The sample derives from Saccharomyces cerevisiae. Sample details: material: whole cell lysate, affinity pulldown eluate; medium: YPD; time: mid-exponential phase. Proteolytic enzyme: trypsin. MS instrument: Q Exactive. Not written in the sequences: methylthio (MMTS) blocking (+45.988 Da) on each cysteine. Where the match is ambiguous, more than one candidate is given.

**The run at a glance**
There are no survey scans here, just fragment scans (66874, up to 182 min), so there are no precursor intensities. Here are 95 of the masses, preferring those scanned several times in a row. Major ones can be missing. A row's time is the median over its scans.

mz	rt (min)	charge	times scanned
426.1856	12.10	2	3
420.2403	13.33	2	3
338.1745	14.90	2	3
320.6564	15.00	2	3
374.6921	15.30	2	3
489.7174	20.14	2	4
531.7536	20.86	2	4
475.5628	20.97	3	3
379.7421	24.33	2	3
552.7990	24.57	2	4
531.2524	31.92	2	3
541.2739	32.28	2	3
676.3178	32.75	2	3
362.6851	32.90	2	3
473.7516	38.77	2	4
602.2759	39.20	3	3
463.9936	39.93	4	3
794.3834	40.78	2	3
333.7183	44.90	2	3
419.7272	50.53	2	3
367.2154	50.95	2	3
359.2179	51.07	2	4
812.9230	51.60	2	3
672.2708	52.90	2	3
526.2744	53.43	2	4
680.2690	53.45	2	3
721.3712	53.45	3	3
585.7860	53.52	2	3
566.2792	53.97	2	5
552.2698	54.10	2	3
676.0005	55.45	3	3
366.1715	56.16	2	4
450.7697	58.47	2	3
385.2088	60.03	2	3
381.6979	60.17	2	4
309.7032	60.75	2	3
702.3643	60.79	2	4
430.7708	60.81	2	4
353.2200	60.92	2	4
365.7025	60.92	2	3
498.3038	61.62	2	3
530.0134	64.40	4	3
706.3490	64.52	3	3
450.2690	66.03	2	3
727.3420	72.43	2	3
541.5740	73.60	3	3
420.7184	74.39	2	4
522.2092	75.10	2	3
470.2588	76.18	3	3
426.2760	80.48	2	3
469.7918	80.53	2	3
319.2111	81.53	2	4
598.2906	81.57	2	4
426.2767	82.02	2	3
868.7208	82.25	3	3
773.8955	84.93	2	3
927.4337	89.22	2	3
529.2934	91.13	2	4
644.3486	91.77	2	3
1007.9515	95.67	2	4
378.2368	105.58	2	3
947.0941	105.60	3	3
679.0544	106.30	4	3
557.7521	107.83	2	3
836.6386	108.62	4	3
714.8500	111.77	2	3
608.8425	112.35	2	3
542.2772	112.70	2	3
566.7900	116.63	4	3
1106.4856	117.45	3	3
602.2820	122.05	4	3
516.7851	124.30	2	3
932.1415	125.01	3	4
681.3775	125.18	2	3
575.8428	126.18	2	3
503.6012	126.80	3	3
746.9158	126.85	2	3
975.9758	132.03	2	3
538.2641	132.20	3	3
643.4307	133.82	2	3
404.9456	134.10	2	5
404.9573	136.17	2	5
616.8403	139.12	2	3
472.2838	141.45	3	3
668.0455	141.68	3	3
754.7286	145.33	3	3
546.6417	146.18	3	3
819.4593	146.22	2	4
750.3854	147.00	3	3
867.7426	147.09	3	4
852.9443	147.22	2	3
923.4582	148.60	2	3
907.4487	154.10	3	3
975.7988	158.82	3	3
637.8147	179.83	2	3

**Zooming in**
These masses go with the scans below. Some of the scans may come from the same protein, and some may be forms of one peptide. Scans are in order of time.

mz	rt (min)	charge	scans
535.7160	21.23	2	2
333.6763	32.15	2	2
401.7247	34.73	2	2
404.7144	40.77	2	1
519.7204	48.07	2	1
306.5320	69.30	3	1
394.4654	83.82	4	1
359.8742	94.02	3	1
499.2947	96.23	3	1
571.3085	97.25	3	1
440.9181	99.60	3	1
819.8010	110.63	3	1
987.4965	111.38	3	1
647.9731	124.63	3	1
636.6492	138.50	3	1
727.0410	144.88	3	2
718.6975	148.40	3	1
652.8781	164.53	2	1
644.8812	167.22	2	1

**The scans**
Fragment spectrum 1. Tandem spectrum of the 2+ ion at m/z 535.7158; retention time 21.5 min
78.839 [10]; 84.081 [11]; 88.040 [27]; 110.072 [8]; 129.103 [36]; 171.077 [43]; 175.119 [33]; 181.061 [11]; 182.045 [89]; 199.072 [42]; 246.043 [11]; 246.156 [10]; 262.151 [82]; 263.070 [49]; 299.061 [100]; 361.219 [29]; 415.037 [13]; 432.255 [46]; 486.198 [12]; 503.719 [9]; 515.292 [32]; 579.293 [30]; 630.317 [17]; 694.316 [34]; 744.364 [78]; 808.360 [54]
Candidate sequences:
1. DM[+15.9949]NDM[+15.9949]AVSR: very high
Peak identities: a1 (88.040) | y1 (175.119) | b2-CH4SO (199.072) | y2 (262.151) | b2 (263.070) | y3 (361.219) | y4 (432.255) | p-CH4SO(2+) (503.719) | y5-CH4SO (515.292) | y5 (579.293) | y6-CH4SO (630.317) | y6 (694.316) | y7-CH4SO (744.364) | y7 (808.360)

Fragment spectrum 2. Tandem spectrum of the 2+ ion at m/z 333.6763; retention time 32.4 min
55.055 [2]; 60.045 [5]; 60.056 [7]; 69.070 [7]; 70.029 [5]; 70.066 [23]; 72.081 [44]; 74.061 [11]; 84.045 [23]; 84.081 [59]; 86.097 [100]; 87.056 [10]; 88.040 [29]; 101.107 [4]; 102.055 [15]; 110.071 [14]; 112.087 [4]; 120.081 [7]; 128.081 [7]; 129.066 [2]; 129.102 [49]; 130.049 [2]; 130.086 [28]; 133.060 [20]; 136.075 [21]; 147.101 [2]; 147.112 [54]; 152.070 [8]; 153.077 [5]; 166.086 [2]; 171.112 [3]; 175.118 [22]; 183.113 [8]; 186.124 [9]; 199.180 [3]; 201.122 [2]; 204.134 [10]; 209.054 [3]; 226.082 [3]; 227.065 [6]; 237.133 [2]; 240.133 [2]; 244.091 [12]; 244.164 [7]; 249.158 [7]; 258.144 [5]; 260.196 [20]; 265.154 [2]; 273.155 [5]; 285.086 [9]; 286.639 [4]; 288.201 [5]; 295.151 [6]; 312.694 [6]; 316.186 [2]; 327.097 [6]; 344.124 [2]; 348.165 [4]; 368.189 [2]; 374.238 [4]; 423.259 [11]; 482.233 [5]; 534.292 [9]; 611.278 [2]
Candidate sequences: no reliable match

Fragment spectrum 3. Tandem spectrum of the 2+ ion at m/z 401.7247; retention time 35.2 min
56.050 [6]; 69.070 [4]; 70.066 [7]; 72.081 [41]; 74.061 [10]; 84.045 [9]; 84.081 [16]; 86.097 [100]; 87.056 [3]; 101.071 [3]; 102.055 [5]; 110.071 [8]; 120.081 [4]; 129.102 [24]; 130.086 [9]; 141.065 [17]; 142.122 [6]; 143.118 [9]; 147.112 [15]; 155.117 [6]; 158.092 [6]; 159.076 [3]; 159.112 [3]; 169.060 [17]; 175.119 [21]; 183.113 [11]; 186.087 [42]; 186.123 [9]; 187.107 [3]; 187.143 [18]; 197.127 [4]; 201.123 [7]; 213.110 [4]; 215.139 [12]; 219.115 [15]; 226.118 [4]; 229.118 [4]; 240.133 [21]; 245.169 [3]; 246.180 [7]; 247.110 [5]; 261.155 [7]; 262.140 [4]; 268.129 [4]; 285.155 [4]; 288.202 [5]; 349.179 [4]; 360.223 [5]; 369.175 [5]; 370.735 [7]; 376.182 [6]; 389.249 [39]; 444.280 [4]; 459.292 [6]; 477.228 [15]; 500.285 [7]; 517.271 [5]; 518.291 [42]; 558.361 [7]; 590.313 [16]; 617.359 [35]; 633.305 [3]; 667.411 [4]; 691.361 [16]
Candidate sequences:
1. ANVETIR: very high
Peak identities: Imm-V (72.081) | Imm-T (74.061) | Imm-E-H2O (84.045) | Imm-L/I (86.097) | Imm-N (87.056) | Imm-E (102.055) | a2 (158.092) | b2-NH3 (169.060) | y1 (175.119) | b2 (186.087) | int. TI-CO (187.143) | int. TI-H2O (197.127) | int. VE-CO (201.123) | int. TI (215.139) | int. VE (229.118) | b3-NH3 (268.129) | b3 (285.155) | y2 (288.202) | y3 (389.249) | y4-H2O (500.285) | y4 (518.291) | y5 (617.359)

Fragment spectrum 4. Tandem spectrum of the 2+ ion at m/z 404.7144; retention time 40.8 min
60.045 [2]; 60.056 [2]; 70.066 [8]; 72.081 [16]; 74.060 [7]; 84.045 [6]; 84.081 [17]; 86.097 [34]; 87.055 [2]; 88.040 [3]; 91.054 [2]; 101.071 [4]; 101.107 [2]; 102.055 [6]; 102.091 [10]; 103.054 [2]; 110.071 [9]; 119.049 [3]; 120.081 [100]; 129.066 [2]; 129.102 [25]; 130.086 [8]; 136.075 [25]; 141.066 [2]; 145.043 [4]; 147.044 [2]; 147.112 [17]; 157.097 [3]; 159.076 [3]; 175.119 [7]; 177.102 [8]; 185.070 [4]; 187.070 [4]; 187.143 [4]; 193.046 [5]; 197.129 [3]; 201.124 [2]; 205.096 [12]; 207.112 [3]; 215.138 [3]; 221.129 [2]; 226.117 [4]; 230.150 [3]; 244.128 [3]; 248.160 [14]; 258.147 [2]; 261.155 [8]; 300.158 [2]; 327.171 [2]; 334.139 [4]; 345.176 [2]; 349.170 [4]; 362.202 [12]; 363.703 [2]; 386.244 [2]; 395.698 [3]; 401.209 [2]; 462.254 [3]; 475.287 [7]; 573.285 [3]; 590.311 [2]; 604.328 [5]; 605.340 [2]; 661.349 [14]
Candidate sequences:
1. FGEITNK: very high
Peak identities: Imm-T (74.060) | Imm-E-H2O (84.045) | Imm-K-NH3 (84.081) | Imm-L/I (86.097) | Imm-N (87.055) | Imm-K (101.107) | Imm-E (102.055) | Imm-F (120.081) | y1-H2O (129.102) | y1-NH3 (130.086) | y1 (147.112) | int. GE-CO (159.076) | a2 (177.102) | int. GE (187.070) | int. IT-CO (187.143) | int. IT-H2O (197.129) | b2 (205.096) | int. IT (215.138) | y2-NH3 (244.128) | y2 (261.155) | b3 (334.139) | y3-NH3 (345.176) | y3 (362.202) | y4 (475.287) | y5 (604.328) | y6 (661.349)

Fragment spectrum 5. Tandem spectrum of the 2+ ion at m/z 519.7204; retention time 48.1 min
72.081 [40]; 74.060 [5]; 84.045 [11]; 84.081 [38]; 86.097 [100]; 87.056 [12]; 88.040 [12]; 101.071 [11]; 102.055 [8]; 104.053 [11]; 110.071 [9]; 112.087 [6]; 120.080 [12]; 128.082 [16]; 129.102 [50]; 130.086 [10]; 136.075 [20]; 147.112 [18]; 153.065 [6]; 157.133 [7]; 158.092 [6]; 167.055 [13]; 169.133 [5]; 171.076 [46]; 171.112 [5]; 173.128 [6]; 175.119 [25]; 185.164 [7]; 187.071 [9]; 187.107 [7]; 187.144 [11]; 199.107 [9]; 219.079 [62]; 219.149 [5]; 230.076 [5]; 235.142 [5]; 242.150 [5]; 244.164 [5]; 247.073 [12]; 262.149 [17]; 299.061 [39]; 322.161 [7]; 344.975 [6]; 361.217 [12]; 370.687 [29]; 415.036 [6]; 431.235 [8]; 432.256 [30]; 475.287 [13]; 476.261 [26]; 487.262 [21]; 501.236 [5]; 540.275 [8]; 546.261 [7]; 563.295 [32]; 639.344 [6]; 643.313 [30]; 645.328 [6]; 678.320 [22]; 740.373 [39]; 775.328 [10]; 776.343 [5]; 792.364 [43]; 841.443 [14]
Compared with scan 1, the neutral mass is about 31.99 Da lighter. Recurring here: that scan's y1, y2, y3 and y4.
Candidate sequences:
1. DMNDMAVSR: very high
Peak identities: Imm-V (72.081) | Imm-N (87.056) | a1 (88.040) | Imm-M (104.053) | Imm-R-NH3 (112.087) | y1-NH3 (158.092) | y1 (175.119) | a2 (219.079) | b2 (247.073) | y2 (262.149) | y3 (361.217) | y4 (432.256) | y5 (563.295) | y6 (678.320) | y7 (792.364)

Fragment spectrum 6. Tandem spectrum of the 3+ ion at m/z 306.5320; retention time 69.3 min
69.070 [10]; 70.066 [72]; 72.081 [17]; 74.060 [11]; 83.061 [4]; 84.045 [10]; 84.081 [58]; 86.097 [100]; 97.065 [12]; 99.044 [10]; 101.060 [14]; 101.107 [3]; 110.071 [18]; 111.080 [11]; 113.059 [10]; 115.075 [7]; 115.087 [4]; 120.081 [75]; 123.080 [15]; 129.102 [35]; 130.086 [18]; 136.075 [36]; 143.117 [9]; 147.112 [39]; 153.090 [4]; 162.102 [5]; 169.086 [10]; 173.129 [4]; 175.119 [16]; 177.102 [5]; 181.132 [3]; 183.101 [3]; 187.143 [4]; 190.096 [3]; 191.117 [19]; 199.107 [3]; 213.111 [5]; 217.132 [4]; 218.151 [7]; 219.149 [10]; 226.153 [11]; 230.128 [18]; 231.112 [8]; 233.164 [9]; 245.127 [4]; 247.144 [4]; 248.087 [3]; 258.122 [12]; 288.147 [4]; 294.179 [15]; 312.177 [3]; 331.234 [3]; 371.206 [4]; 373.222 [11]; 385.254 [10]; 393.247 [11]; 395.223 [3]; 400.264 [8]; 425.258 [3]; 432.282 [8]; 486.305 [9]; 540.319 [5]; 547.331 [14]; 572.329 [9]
Candidate sequences:
1. KPFITLAK: very high
Peak identities: Imm-P (70.066) | y1(2+) (74.060) | Imm-K-NH3 (84.081) | Imm-L/I (86.097) | a1 (101.107) | Imm-F (120.081) | y1-H2O (129.102) | y1-NH3 (130.086) | y1 (147.112) | int. PF-CO (217.132) | y2 (218.151) | b2 (226.153) | int. PF (245.127) | b5(2+) (294.179) | y3 (331.234) | b3 (373.222) | y4 (432.282) | b4 (486.305)

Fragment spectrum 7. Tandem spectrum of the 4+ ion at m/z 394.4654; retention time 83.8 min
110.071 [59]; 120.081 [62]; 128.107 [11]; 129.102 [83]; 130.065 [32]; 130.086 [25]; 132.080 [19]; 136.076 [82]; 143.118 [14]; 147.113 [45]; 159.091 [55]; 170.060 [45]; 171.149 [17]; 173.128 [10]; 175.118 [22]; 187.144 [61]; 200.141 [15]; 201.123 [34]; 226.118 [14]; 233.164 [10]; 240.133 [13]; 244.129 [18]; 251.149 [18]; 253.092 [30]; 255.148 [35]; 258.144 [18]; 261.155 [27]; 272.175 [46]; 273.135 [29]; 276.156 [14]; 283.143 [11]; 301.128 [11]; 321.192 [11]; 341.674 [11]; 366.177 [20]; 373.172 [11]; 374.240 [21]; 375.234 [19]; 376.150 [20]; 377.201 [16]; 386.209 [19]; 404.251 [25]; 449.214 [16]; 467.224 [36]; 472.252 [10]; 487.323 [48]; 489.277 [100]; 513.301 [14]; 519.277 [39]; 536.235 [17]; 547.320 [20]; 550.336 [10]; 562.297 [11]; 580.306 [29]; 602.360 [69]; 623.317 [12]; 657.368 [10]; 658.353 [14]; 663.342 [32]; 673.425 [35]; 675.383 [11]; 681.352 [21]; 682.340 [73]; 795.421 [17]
Candidate sequences:
1. VTLHDITLYDKEK: very high
Peak identities: Imm-H (110.071) | y1-H2O (129.102) | y1-NH3 (130.086) | Imm-Y (136.076) | y1 (147.113) | a2 (173.128) | b2 (201.123) | y2-H2O (258.144) | y2 (276.156) | y5(2+) (341.674) | int. LHD (366.177) | int. DKE (373.172) | y3 (404.251) | int. TLHD (467.224) | y4 (519.277) | int. YDKE (536.235) | y5 (682.340) | y6 (795.421)

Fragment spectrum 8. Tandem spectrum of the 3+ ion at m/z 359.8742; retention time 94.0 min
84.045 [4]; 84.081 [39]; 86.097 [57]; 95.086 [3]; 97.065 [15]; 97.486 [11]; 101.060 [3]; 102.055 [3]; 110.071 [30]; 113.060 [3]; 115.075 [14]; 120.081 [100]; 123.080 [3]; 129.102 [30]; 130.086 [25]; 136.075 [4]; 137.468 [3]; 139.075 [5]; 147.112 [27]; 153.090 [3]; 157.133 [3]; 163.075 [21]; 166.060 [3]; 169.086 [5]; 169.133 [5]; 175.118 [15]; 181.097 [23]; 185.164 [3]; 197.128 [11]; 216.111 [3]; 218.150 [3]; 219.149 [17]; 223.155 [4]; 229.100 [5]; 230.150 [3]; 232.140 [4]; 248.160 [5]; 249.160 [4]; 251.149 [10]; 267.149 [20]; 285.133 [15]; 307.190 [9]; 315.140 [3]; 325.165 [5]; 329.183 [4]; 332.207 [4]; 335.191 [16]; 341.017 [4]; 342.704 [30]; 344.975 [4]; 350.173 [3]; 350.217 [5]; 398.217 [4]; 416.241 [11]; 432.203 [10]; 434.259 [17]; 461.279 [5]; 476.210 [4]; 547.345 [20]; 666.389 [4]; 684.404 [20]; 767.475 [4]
Candidate sequences:
1. VFFHLVSTK: very high
Peak identities: Imm-K-NH3 (84.081) | Imm-L/I (86.097) | Imm-H (110.071) | Imm-F (120.081) | y1-H2O (129.102) | y1-NH3 (130.086) | y1 (147.112) | a2 (219.149) | int. HL-CO (223.155) | y2-H2O (230.150) | y2 (248.160) | int. HL (251.149) | int. FH (285.133) | y3 (335.191) | y6(2+) (342.704) | int. HLV (350.217) | int. FHL (398.217) | y7(2+) (416.241) | int. FFH (432.203) | y4 (434.259) | y5 (547.345) | y6-H2O (666.389) | y6 (684.404)

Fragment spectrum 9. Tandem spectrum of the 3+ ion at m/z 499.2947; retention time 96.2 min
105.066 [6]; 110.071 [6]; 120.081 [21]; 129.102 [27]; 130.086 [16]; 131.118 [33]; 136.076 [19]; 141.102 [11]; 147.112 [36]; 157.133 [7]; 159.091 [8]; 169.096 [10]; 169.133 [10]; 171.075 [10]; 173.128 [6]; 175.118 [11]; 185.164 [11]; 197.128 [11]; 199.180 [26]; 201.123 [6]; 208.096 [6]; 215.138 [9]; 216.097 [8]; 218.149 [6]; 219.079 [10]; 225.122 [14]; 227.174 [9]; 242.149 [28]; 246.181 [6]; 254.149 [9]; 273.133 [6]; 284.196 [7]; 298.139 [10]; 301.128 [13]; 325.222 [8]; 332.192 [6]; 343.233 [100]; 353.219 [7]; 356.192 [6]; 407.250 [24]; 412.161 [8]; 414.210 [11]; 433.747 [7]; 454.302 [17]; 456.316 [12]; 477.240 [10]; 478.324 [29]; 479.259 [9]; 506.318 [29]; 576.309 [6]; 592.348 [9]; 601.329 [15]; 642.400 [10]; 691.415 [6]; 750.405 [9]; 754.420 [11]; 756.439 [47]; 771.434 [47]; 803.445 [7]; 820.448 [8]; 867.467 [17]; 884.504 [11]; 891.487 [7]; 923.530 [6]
Candidate sequences:
1. RLHVPAEVIFNAK with an M+2 precursor: very high
Peak identities: Imm-H (110.071) | Imm-F (120.081) | y1-H2O (129.102) | y1-NH3 (130.086) | y1 (147.112) | y2-NH3 (201.123) | y2 (218.149) | int. PAE (298.139) | y3 (332.192) | b3 (407.250) | a4 (478.324) | y4 (479.259) | b4 (506.318) | y5 (592.348) | y6 (691.415) | b7 (803.445) | y7 (820.448) | b8-H2O (884.504) | y8 (891.487)

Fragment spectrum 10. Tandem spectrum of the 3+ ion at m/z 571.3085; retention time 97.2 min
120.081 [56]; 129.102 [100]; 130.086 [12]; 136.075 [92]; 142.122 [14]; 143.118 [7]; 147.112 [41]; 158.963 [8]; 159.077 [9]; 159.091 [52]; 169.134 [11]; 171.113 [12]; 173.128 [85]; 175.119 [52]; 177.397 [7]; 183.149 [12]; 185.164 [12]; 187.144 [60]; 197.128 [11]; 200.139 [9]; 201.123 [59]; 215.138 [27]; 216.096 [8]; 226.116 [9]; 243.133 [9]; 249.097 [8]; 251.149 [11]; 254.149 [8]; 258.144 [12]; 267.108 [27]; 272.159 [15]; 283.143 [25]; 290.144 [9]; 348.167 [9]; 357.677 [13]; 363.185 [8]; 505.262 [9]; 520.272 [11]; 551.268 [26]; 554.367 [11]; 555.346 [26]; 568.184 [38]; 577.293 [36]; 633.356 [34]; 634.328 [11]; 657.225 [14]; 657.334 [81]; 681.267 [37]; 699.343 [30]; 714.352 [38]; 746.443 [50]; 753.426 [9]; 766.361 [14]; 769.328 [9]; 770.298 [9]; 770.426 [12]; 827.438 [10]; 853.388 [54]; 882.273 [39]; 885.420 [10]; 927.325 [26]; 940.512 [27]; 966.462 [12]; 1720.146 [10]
Candidate sequences:
1. KLDYLLLSSQTSSEK: very high
Peak identities: y1-H2O (129.102) | y1-NH3 (130.086) | Imm-Y (136.075) | y1 (147.112) | y2-H2O (258.144) | y3 (363.185) | int. LDYL (505.262) | b4 (520.272) | y5 (551.268) | b5 (633.356) | b6 (746.443) | y7 (766.361) | y8 (853.388) | y9 (966.462)
Probably mixed in: HEVYGIWIHTVSDR/3 at m/z 571.29, with y1 (175.119) | b2 (267.108) | y2 (290.144) | y5 (577.293) | b6 (699.343) | y6 (714.352) | y7 (827.438) | b7 (885.420)

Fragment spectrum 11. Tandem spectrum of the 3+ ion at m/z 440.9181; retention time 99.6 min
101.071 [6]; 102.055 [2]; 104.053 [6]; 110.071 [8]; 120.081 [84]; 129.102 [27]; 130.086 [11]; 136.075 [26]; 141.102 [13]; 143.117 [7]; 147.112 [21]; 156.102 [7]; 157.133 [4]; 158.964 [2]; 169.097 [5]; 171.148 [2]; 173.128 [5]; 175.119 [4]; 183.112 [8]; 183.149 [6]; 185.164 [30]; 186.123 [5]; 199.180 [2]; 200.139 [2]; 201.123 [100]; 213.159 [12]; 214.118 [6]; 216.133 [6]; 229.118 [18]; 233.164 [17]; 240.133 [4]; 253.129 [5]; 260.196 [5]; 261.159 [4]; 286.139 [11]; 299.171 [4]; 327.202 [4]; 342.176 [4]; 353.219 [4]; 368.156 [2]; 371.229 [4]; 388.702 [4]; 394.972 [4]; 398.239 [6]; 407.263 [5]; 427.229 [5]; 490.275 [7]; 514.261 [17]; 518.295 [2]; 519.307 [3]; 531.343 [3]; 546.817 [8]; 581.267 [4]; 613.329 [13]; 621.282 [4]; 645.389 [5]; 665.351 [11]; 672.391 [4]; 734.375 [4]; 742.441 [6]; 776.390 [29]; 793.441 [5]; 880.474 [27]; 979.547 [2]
Candidate sequences:
1. DILVSKEEFLK: very high
Peak identities: Imm-E (102.055) | Imm-F (120.081) | y1-H2O (129.102) | y1-NH3 (130.086) | y1 (147.112) | int. LV-CO (185.164) | a2 (201.123) | int. LV (213.159) | int. SK (216.133) | b2 (229.118) | int. FL-CO (233.164) | y2 (260.196) | int. FL (261.159) | y3 (407.263) | y8(2+) (490.275) | y4-H2O (518.295) | y9(2+) (546.817) | y5 (665.351) | y6 (793.441) | y7 (880.474) | y8 (979.547)

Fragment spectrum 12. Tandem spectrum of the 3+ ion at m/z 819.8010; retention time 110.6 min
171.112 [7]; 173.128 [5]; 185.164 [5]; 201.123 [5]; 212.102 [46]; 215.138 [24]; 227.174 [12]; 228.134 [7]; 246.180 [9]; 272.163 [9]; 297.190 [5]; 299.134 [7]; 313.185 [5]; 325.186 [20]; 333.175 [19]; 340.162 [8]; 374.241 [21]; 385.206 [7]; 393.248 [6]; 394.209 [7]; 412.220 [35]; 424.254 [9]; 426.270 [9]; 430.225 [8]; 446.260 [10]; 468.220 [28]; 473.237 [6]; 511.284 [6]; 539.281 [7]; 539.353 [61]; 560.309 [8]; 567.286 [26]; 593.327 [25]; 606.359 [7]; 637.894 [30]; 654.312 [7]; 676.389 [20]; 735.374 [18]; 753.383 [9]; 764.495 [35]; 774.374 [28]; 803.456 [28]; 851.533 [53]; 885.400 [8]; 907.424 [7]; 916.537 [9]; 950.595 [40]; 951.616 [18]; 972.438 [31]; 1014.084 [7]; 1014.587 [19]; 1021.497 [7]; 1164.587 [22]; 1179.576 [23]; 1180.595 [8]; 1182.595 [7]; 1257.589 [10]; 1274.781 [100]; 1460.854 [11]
Candidate sequences: unassigned

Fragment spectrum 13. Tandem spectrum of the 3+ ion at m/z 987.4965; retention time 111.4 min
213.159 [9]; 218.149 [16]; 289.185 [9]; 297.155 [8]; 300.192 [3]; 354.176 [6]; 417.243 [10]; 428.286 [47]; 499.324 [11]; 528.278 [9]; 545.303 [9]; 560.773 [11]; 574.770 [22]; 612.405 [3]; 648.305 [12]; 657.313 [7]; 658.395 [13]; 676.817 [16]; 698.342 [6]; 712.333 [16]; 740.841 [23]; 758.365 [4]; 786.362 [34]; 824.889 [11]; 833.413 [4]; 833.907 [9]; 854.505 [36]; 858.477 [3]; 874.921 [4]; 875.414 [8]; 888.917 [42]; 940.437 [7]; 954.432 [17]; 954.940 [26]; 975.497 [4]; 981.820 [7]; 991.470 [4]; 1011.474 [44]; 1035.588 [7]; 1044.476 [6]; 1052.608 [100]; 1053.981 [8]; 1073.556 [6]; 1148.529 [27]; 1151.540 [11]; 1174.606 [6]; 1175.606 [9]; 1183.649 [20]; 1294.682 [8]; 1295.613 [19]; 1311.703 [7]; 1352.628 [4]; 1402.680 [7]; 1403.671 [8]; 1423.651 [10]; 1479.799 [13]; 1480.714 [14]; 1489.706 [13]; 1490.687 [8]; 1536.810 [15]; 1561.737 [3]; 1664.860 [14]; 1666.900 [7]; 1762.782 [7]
Candidate sequences: unassigned

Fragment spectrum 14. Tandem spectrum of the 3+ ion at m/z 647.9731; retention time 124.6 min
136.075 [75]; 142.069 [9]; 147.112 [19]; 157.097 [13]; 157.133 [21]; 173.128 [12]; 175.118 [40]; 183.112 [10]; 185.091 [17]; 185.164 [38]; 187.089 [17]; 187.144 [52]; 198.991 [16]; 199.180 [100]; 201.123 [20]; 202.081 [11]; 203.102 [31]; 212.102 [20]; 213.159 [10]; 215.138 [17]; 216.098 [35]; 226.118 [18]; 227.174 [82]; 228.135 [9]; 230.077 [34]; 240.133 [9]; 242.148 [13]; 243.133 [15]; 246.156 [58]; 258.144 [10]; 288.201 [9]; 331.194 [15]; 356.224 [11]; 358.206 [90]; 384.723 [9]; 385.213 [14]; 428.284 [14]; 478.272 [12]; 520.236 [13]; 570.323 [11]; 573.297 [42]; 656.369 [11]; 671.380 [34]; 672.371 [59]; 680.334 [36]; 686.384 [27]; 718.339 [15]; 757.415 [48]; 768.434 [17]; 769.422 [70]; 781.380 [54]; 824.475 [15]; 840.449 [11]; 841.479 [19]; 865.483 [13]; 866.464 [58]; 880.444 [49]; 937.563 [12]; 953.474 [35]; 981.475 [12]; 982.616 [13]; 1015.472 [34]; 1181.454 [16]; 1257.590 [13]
Candidate sequences:
1. TTSSCSIAIQM[+15.9949]ALSQPNK: high
Peak identities: y1 (147.112) | b2-H2O (185.091) | b2 (203.102) | y3 (358.206) | y5 (573.297) | y6 (686.384) | y7 (757.415) | y8-CH4SO (840.449)

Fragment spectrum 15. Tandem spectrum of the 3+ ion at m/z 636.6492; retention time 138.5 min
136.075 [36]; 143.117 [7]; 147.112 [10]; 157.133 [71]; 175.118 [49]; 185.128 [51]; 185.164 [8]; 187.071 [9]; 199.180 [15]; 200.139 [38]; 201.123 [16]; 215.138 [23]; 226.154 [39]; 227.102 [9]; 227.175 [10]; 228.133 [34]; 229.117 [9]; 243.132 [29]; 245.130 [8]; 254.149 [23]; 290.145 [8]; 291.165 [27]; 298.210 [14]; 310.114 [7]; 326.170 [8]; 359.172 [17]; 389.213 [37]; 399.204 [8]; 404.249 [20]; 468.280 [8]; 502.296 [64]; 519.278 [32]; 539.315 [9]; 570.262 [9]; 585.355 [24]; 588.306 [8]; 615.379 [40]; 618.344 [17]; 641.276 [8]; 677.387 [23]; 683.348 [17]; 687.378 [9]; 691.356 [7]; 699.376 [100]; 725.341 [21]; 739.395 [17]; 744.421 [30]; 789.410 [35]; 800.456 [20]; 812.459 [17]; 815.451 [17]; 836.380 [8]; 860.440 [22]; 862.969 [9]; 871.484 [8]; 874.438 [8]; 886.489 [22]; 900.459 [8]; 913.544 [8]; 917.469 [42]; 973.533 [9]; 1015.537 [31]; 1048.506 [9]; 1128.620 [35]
Candidate sequences:
1. LGPMLNSFMGAGNVDISGK: very high
Peak identities: a2 (143.117) | y1 (147.112) | y3 (291.165) | b4 (399.204) | y4 (404.249) | y5 (519.278) | y6 (618.344) | y8 (789.410) | b8 (860.440) | y10 (917.469) | b10 (1048.506)

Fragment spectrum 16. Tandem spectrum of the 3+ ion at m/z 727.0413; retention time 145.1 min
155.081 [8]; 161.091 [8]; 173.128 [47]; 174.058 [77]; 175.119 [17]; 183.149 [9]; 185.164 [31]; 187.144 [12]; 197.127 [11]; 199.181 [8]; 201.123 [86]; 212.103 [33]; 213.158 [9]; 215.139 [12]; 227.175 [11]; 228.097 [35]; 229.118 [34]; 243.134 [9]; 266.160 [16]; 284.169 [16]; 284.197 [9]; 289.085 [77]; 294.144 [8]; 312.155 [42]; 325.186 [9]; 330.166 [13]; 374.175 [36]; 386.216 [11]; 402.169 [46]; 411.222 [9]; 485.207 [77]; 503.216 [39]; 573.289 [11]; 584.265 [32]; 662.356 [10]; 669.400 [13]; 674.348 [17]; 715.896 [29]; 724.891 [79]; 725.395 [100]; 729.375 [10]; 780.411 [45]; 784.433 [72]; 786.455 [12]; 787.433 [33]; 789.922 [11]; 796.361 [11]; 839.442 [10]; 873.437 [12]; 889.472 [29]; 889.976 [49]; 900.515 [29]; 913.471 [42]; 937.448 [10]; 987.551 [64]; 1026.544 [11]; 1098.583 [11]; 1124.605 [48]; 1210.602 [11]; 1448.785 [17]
Candidate sequences:
1. [+42.0106]-MDLTVEPNLHSLITSTTHK: very high
Peak identities: int. TV-CO (173.128) | b1 (174.058) | int. LT-CO (187.144) | int. LT-H2O (197.127) | int. LI-CO (199.181) | int. TV (201.123) | int. PN (212.103) | int. LT (215.139) | int. LI (227.175) | int. DL (229.118) | y2-H2O (266.160) | y2 (284.169) | b2 (289.085) | int. DLT-H2O (312.155) | int. PNL (325.186) | int. DLT (330.166) | a3 (374.175) | b3 (402.169) | b4-H2O (485.207) | b4 (503.216) | y6 (674.348) | y13-H2O(2+) (715.896) | y13(2+) (724.891) | y13(2+) 13C (725.395) | y14-H2O(2+) (780.411) | y7 (787.433) | y16(2+) (889.472) | y16(2+) 13C (889.976) | y8 (900.515) | y9 (987.551) | y10 (1124.605) | y13 (1448.785)

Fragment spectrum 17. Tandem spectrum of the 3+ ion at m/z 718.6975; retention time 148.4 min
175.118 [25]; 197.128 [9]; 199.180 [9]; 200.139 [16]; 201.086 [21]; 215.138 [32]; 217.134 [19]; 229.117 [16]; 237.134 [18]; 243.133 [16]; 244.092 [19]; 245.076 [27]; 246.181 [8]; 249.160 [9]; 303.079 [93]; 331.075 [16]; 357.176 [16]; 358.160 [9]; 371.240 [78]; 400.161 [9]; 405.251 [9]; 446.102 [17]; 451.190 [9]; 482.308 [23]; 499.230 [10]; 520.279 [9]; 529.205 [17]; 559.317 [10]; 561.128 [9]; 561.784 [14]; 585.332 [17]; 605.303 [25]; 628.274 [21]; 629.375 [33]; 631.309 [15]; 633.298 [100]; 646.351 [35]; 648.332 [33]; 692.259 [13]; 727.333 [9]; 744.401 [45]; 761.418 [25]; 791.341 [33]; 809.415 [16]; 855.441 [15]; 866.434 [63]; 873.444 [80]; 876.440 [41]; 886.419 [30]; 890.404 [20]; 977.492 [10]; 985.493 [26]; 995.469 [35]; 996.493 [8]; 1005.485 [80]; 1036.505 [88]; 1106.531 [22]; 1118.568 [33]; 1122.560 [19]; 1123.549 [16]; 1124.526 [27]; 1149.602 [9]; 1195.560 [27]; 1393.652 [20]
Candidate sequences:
1. KYLDQIDELYEDFHVVK: very high
Peak identities: y2 (246.181) | int. LDQ (357.176) | int. IDE (358.160) | int. DFH (400.161) | b3 (405.251) | y4 (482.308) | int. DFHV (499.230) | b4 (520.279) | int. EDFH (529.205) | y5 (629.375) | b5-NH3 (631.309) | b5 (648.332) | y6 (744.401) | b6 (761.418) | y7-H2O (855.441) | y7 (873.444) | b7 (876.440) | a8 (977.492) | b8 (1005.485) | y8 (1036.505) | b9 (1118.568) | y11 (1393.652)

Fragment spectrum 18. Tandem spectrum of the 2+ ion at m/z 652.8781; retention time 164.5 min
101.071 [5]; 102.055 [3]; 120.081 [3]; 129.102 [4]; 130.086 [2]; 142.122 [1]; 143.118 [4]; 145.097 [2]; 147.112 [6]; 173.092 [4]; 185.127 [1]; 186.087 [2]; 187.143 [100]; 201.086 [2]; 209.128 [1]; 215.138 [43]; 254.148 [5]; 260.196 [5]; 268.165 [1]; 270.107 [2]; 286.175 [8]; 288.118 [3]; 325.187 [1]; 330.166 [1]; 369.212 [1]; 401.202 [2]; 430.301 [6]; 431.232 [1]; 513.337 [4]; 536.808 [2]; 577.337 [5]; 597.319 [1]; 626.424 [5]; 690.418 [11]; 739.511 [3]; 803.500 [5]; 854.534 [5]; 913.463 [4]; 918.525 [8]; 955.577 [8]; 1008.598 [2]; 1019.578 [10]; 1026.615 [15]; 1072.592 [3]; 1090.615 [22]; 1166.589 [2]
Candidate sequences:
1. TLATDILM[+15.9949]GLLK: very high
Peak identities: y1-H2O (129.102) | y1-NH3 (130.086) | int. AT-CO (145.097) | y1 (147.112) | int. AT (173.092) | int. LA (185.127) | a2 (187.143) | b2 (215.138) | y2 (260.196) | b3-H2O (268.165) | int. ATD-H2O (270.107) | b3 (286.175) | int. ATD (288.118) | int. TDI (330.166) | b4-H2O (369.212) | int. LATD (401.202) | y4 (430.301) | int. ILM[+15.9949]G (431.232) | y5-CH4SO (513.337) | y10-H2O(2+) (536.808) | y5 (577.337) | b6-H2O (597.319) | y6-CH4SO (626.424) | y6 (690.418) | y7 (803.500) | y8-CH4SO (854.534) | y8 (918.525) | y9-CH4SO (955.577) | y9 (1019.578) | y10-CH4SO (1026.615) | y10 (1090.615)

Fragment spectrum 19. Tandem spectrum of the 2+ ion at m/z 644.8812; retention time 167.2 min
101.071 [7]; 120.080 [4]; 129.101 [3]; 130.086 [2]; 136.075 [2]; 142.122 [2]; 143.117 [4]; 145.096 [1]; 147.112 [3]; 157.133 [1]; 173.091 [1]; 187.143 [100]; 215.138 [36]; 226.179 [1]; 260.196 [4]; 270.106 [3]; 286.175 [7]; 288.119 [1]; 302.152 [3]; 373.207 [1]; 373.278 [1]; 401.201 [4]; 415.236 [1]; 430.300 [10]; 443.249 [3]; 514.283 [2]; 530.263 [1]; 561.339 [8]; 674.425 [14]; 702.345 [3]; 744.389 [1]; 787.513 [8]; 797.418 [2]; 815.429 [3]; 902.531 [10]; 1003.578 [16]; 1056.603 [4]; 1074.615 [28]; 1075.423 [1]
Against scan 18, the neutral mass is about 15.99 Da lighter. The peaks in common include scan 18's b2, b3, y1, y2 and y4. Moved by the same mass: scan 18's y5 to 561.339, y6 to 674.425, y7 to 787.513, y8 to 902.531, y9 to 1003.578.
Candidate sequences:
1. TLATDILMGLLK: very high
Peak identities: y1-H2O (129.101) | y1-NH3 (130.086) | int. AT-CO (145.096) | y1 (147.112) | int. AT (173.091) | a2 (187.143) | b2 (215.138) | y2 (260.196) | int. ATD-H2O (270.106) | b3 (286.175) | int. ATD (288.119) | int. LMG (302.152) | y3 (373.278) | int. LATD (401.201) | int. ILMG (415.236) | y4 (430.300) | int. TDIL (443.249) | y5 (561.339) | y6 (674.425) | y7 (787.513) | y8 (902.531) | y9 (1003.578) | y10-H2O (1056.603) | y10 (1074.615)

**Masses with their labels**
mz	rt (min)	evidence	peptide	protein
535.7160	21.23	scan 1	DM[+15.9949]NDM[+15.9949]AVSR	GET3
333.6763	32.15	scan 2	unlabelled	-
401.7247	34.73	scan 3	ANVETIR	GET3
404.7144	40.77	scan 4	FGEITNK	GET3
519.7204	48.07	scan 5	DMNDMAVSR	GET3
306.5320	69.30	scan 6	KPFITLAK	IRA1
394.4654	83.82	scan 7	VTLHDITLYDKEK	IRA1
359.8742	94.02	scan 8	VFFHLVSTK	IRA1
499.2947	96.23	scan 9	RLHVPAEVIFNAK with an M+2 precursor	SER1
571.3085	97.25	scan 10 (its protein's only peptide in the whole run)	KLDYLLLSSQTSSEK	LYS14 (rests on one peptide)
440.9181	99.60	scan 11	DILVSKEEFLK	IRA1
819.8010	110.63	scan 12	unlabelled	-
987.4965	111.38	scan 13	unlabelled	-
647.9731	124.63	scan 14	TTSSCSIAIQM[+15.9949]ALSQPNK	GET3
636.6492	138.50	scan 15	LGPMLNSFMGAGNVDISGK	GET3
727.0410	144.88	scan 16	[+42.0106]-MDLTVEPNLHSLITSTTHK	GET3
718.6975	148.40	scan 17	KYLDQIDELYEDFHVVK	GET3
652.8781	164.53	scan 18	TLATDILM[+15.9949]GLLK	PRP43
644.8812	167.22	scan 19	TLATDILMGLLK	PRP43

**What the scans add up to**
- Scans 1, 3, 4, 5, 14, 15, 16 and 17: 7 peptides of ATPase GET3 (GET3, Q12154). These scans cover residues 1-19, 32-49, 96-104, 190-215, 221-227 and 297-313 of its 354 residues.
- Scans 6, 7, 8 and 11: 4 peptides of Inhibitory regulator protein IRA1 (IRA1, P18963). These scans cover residues 783-791, 1884-1891, 1907-1917 and 2191-2203 of its 3092 residues.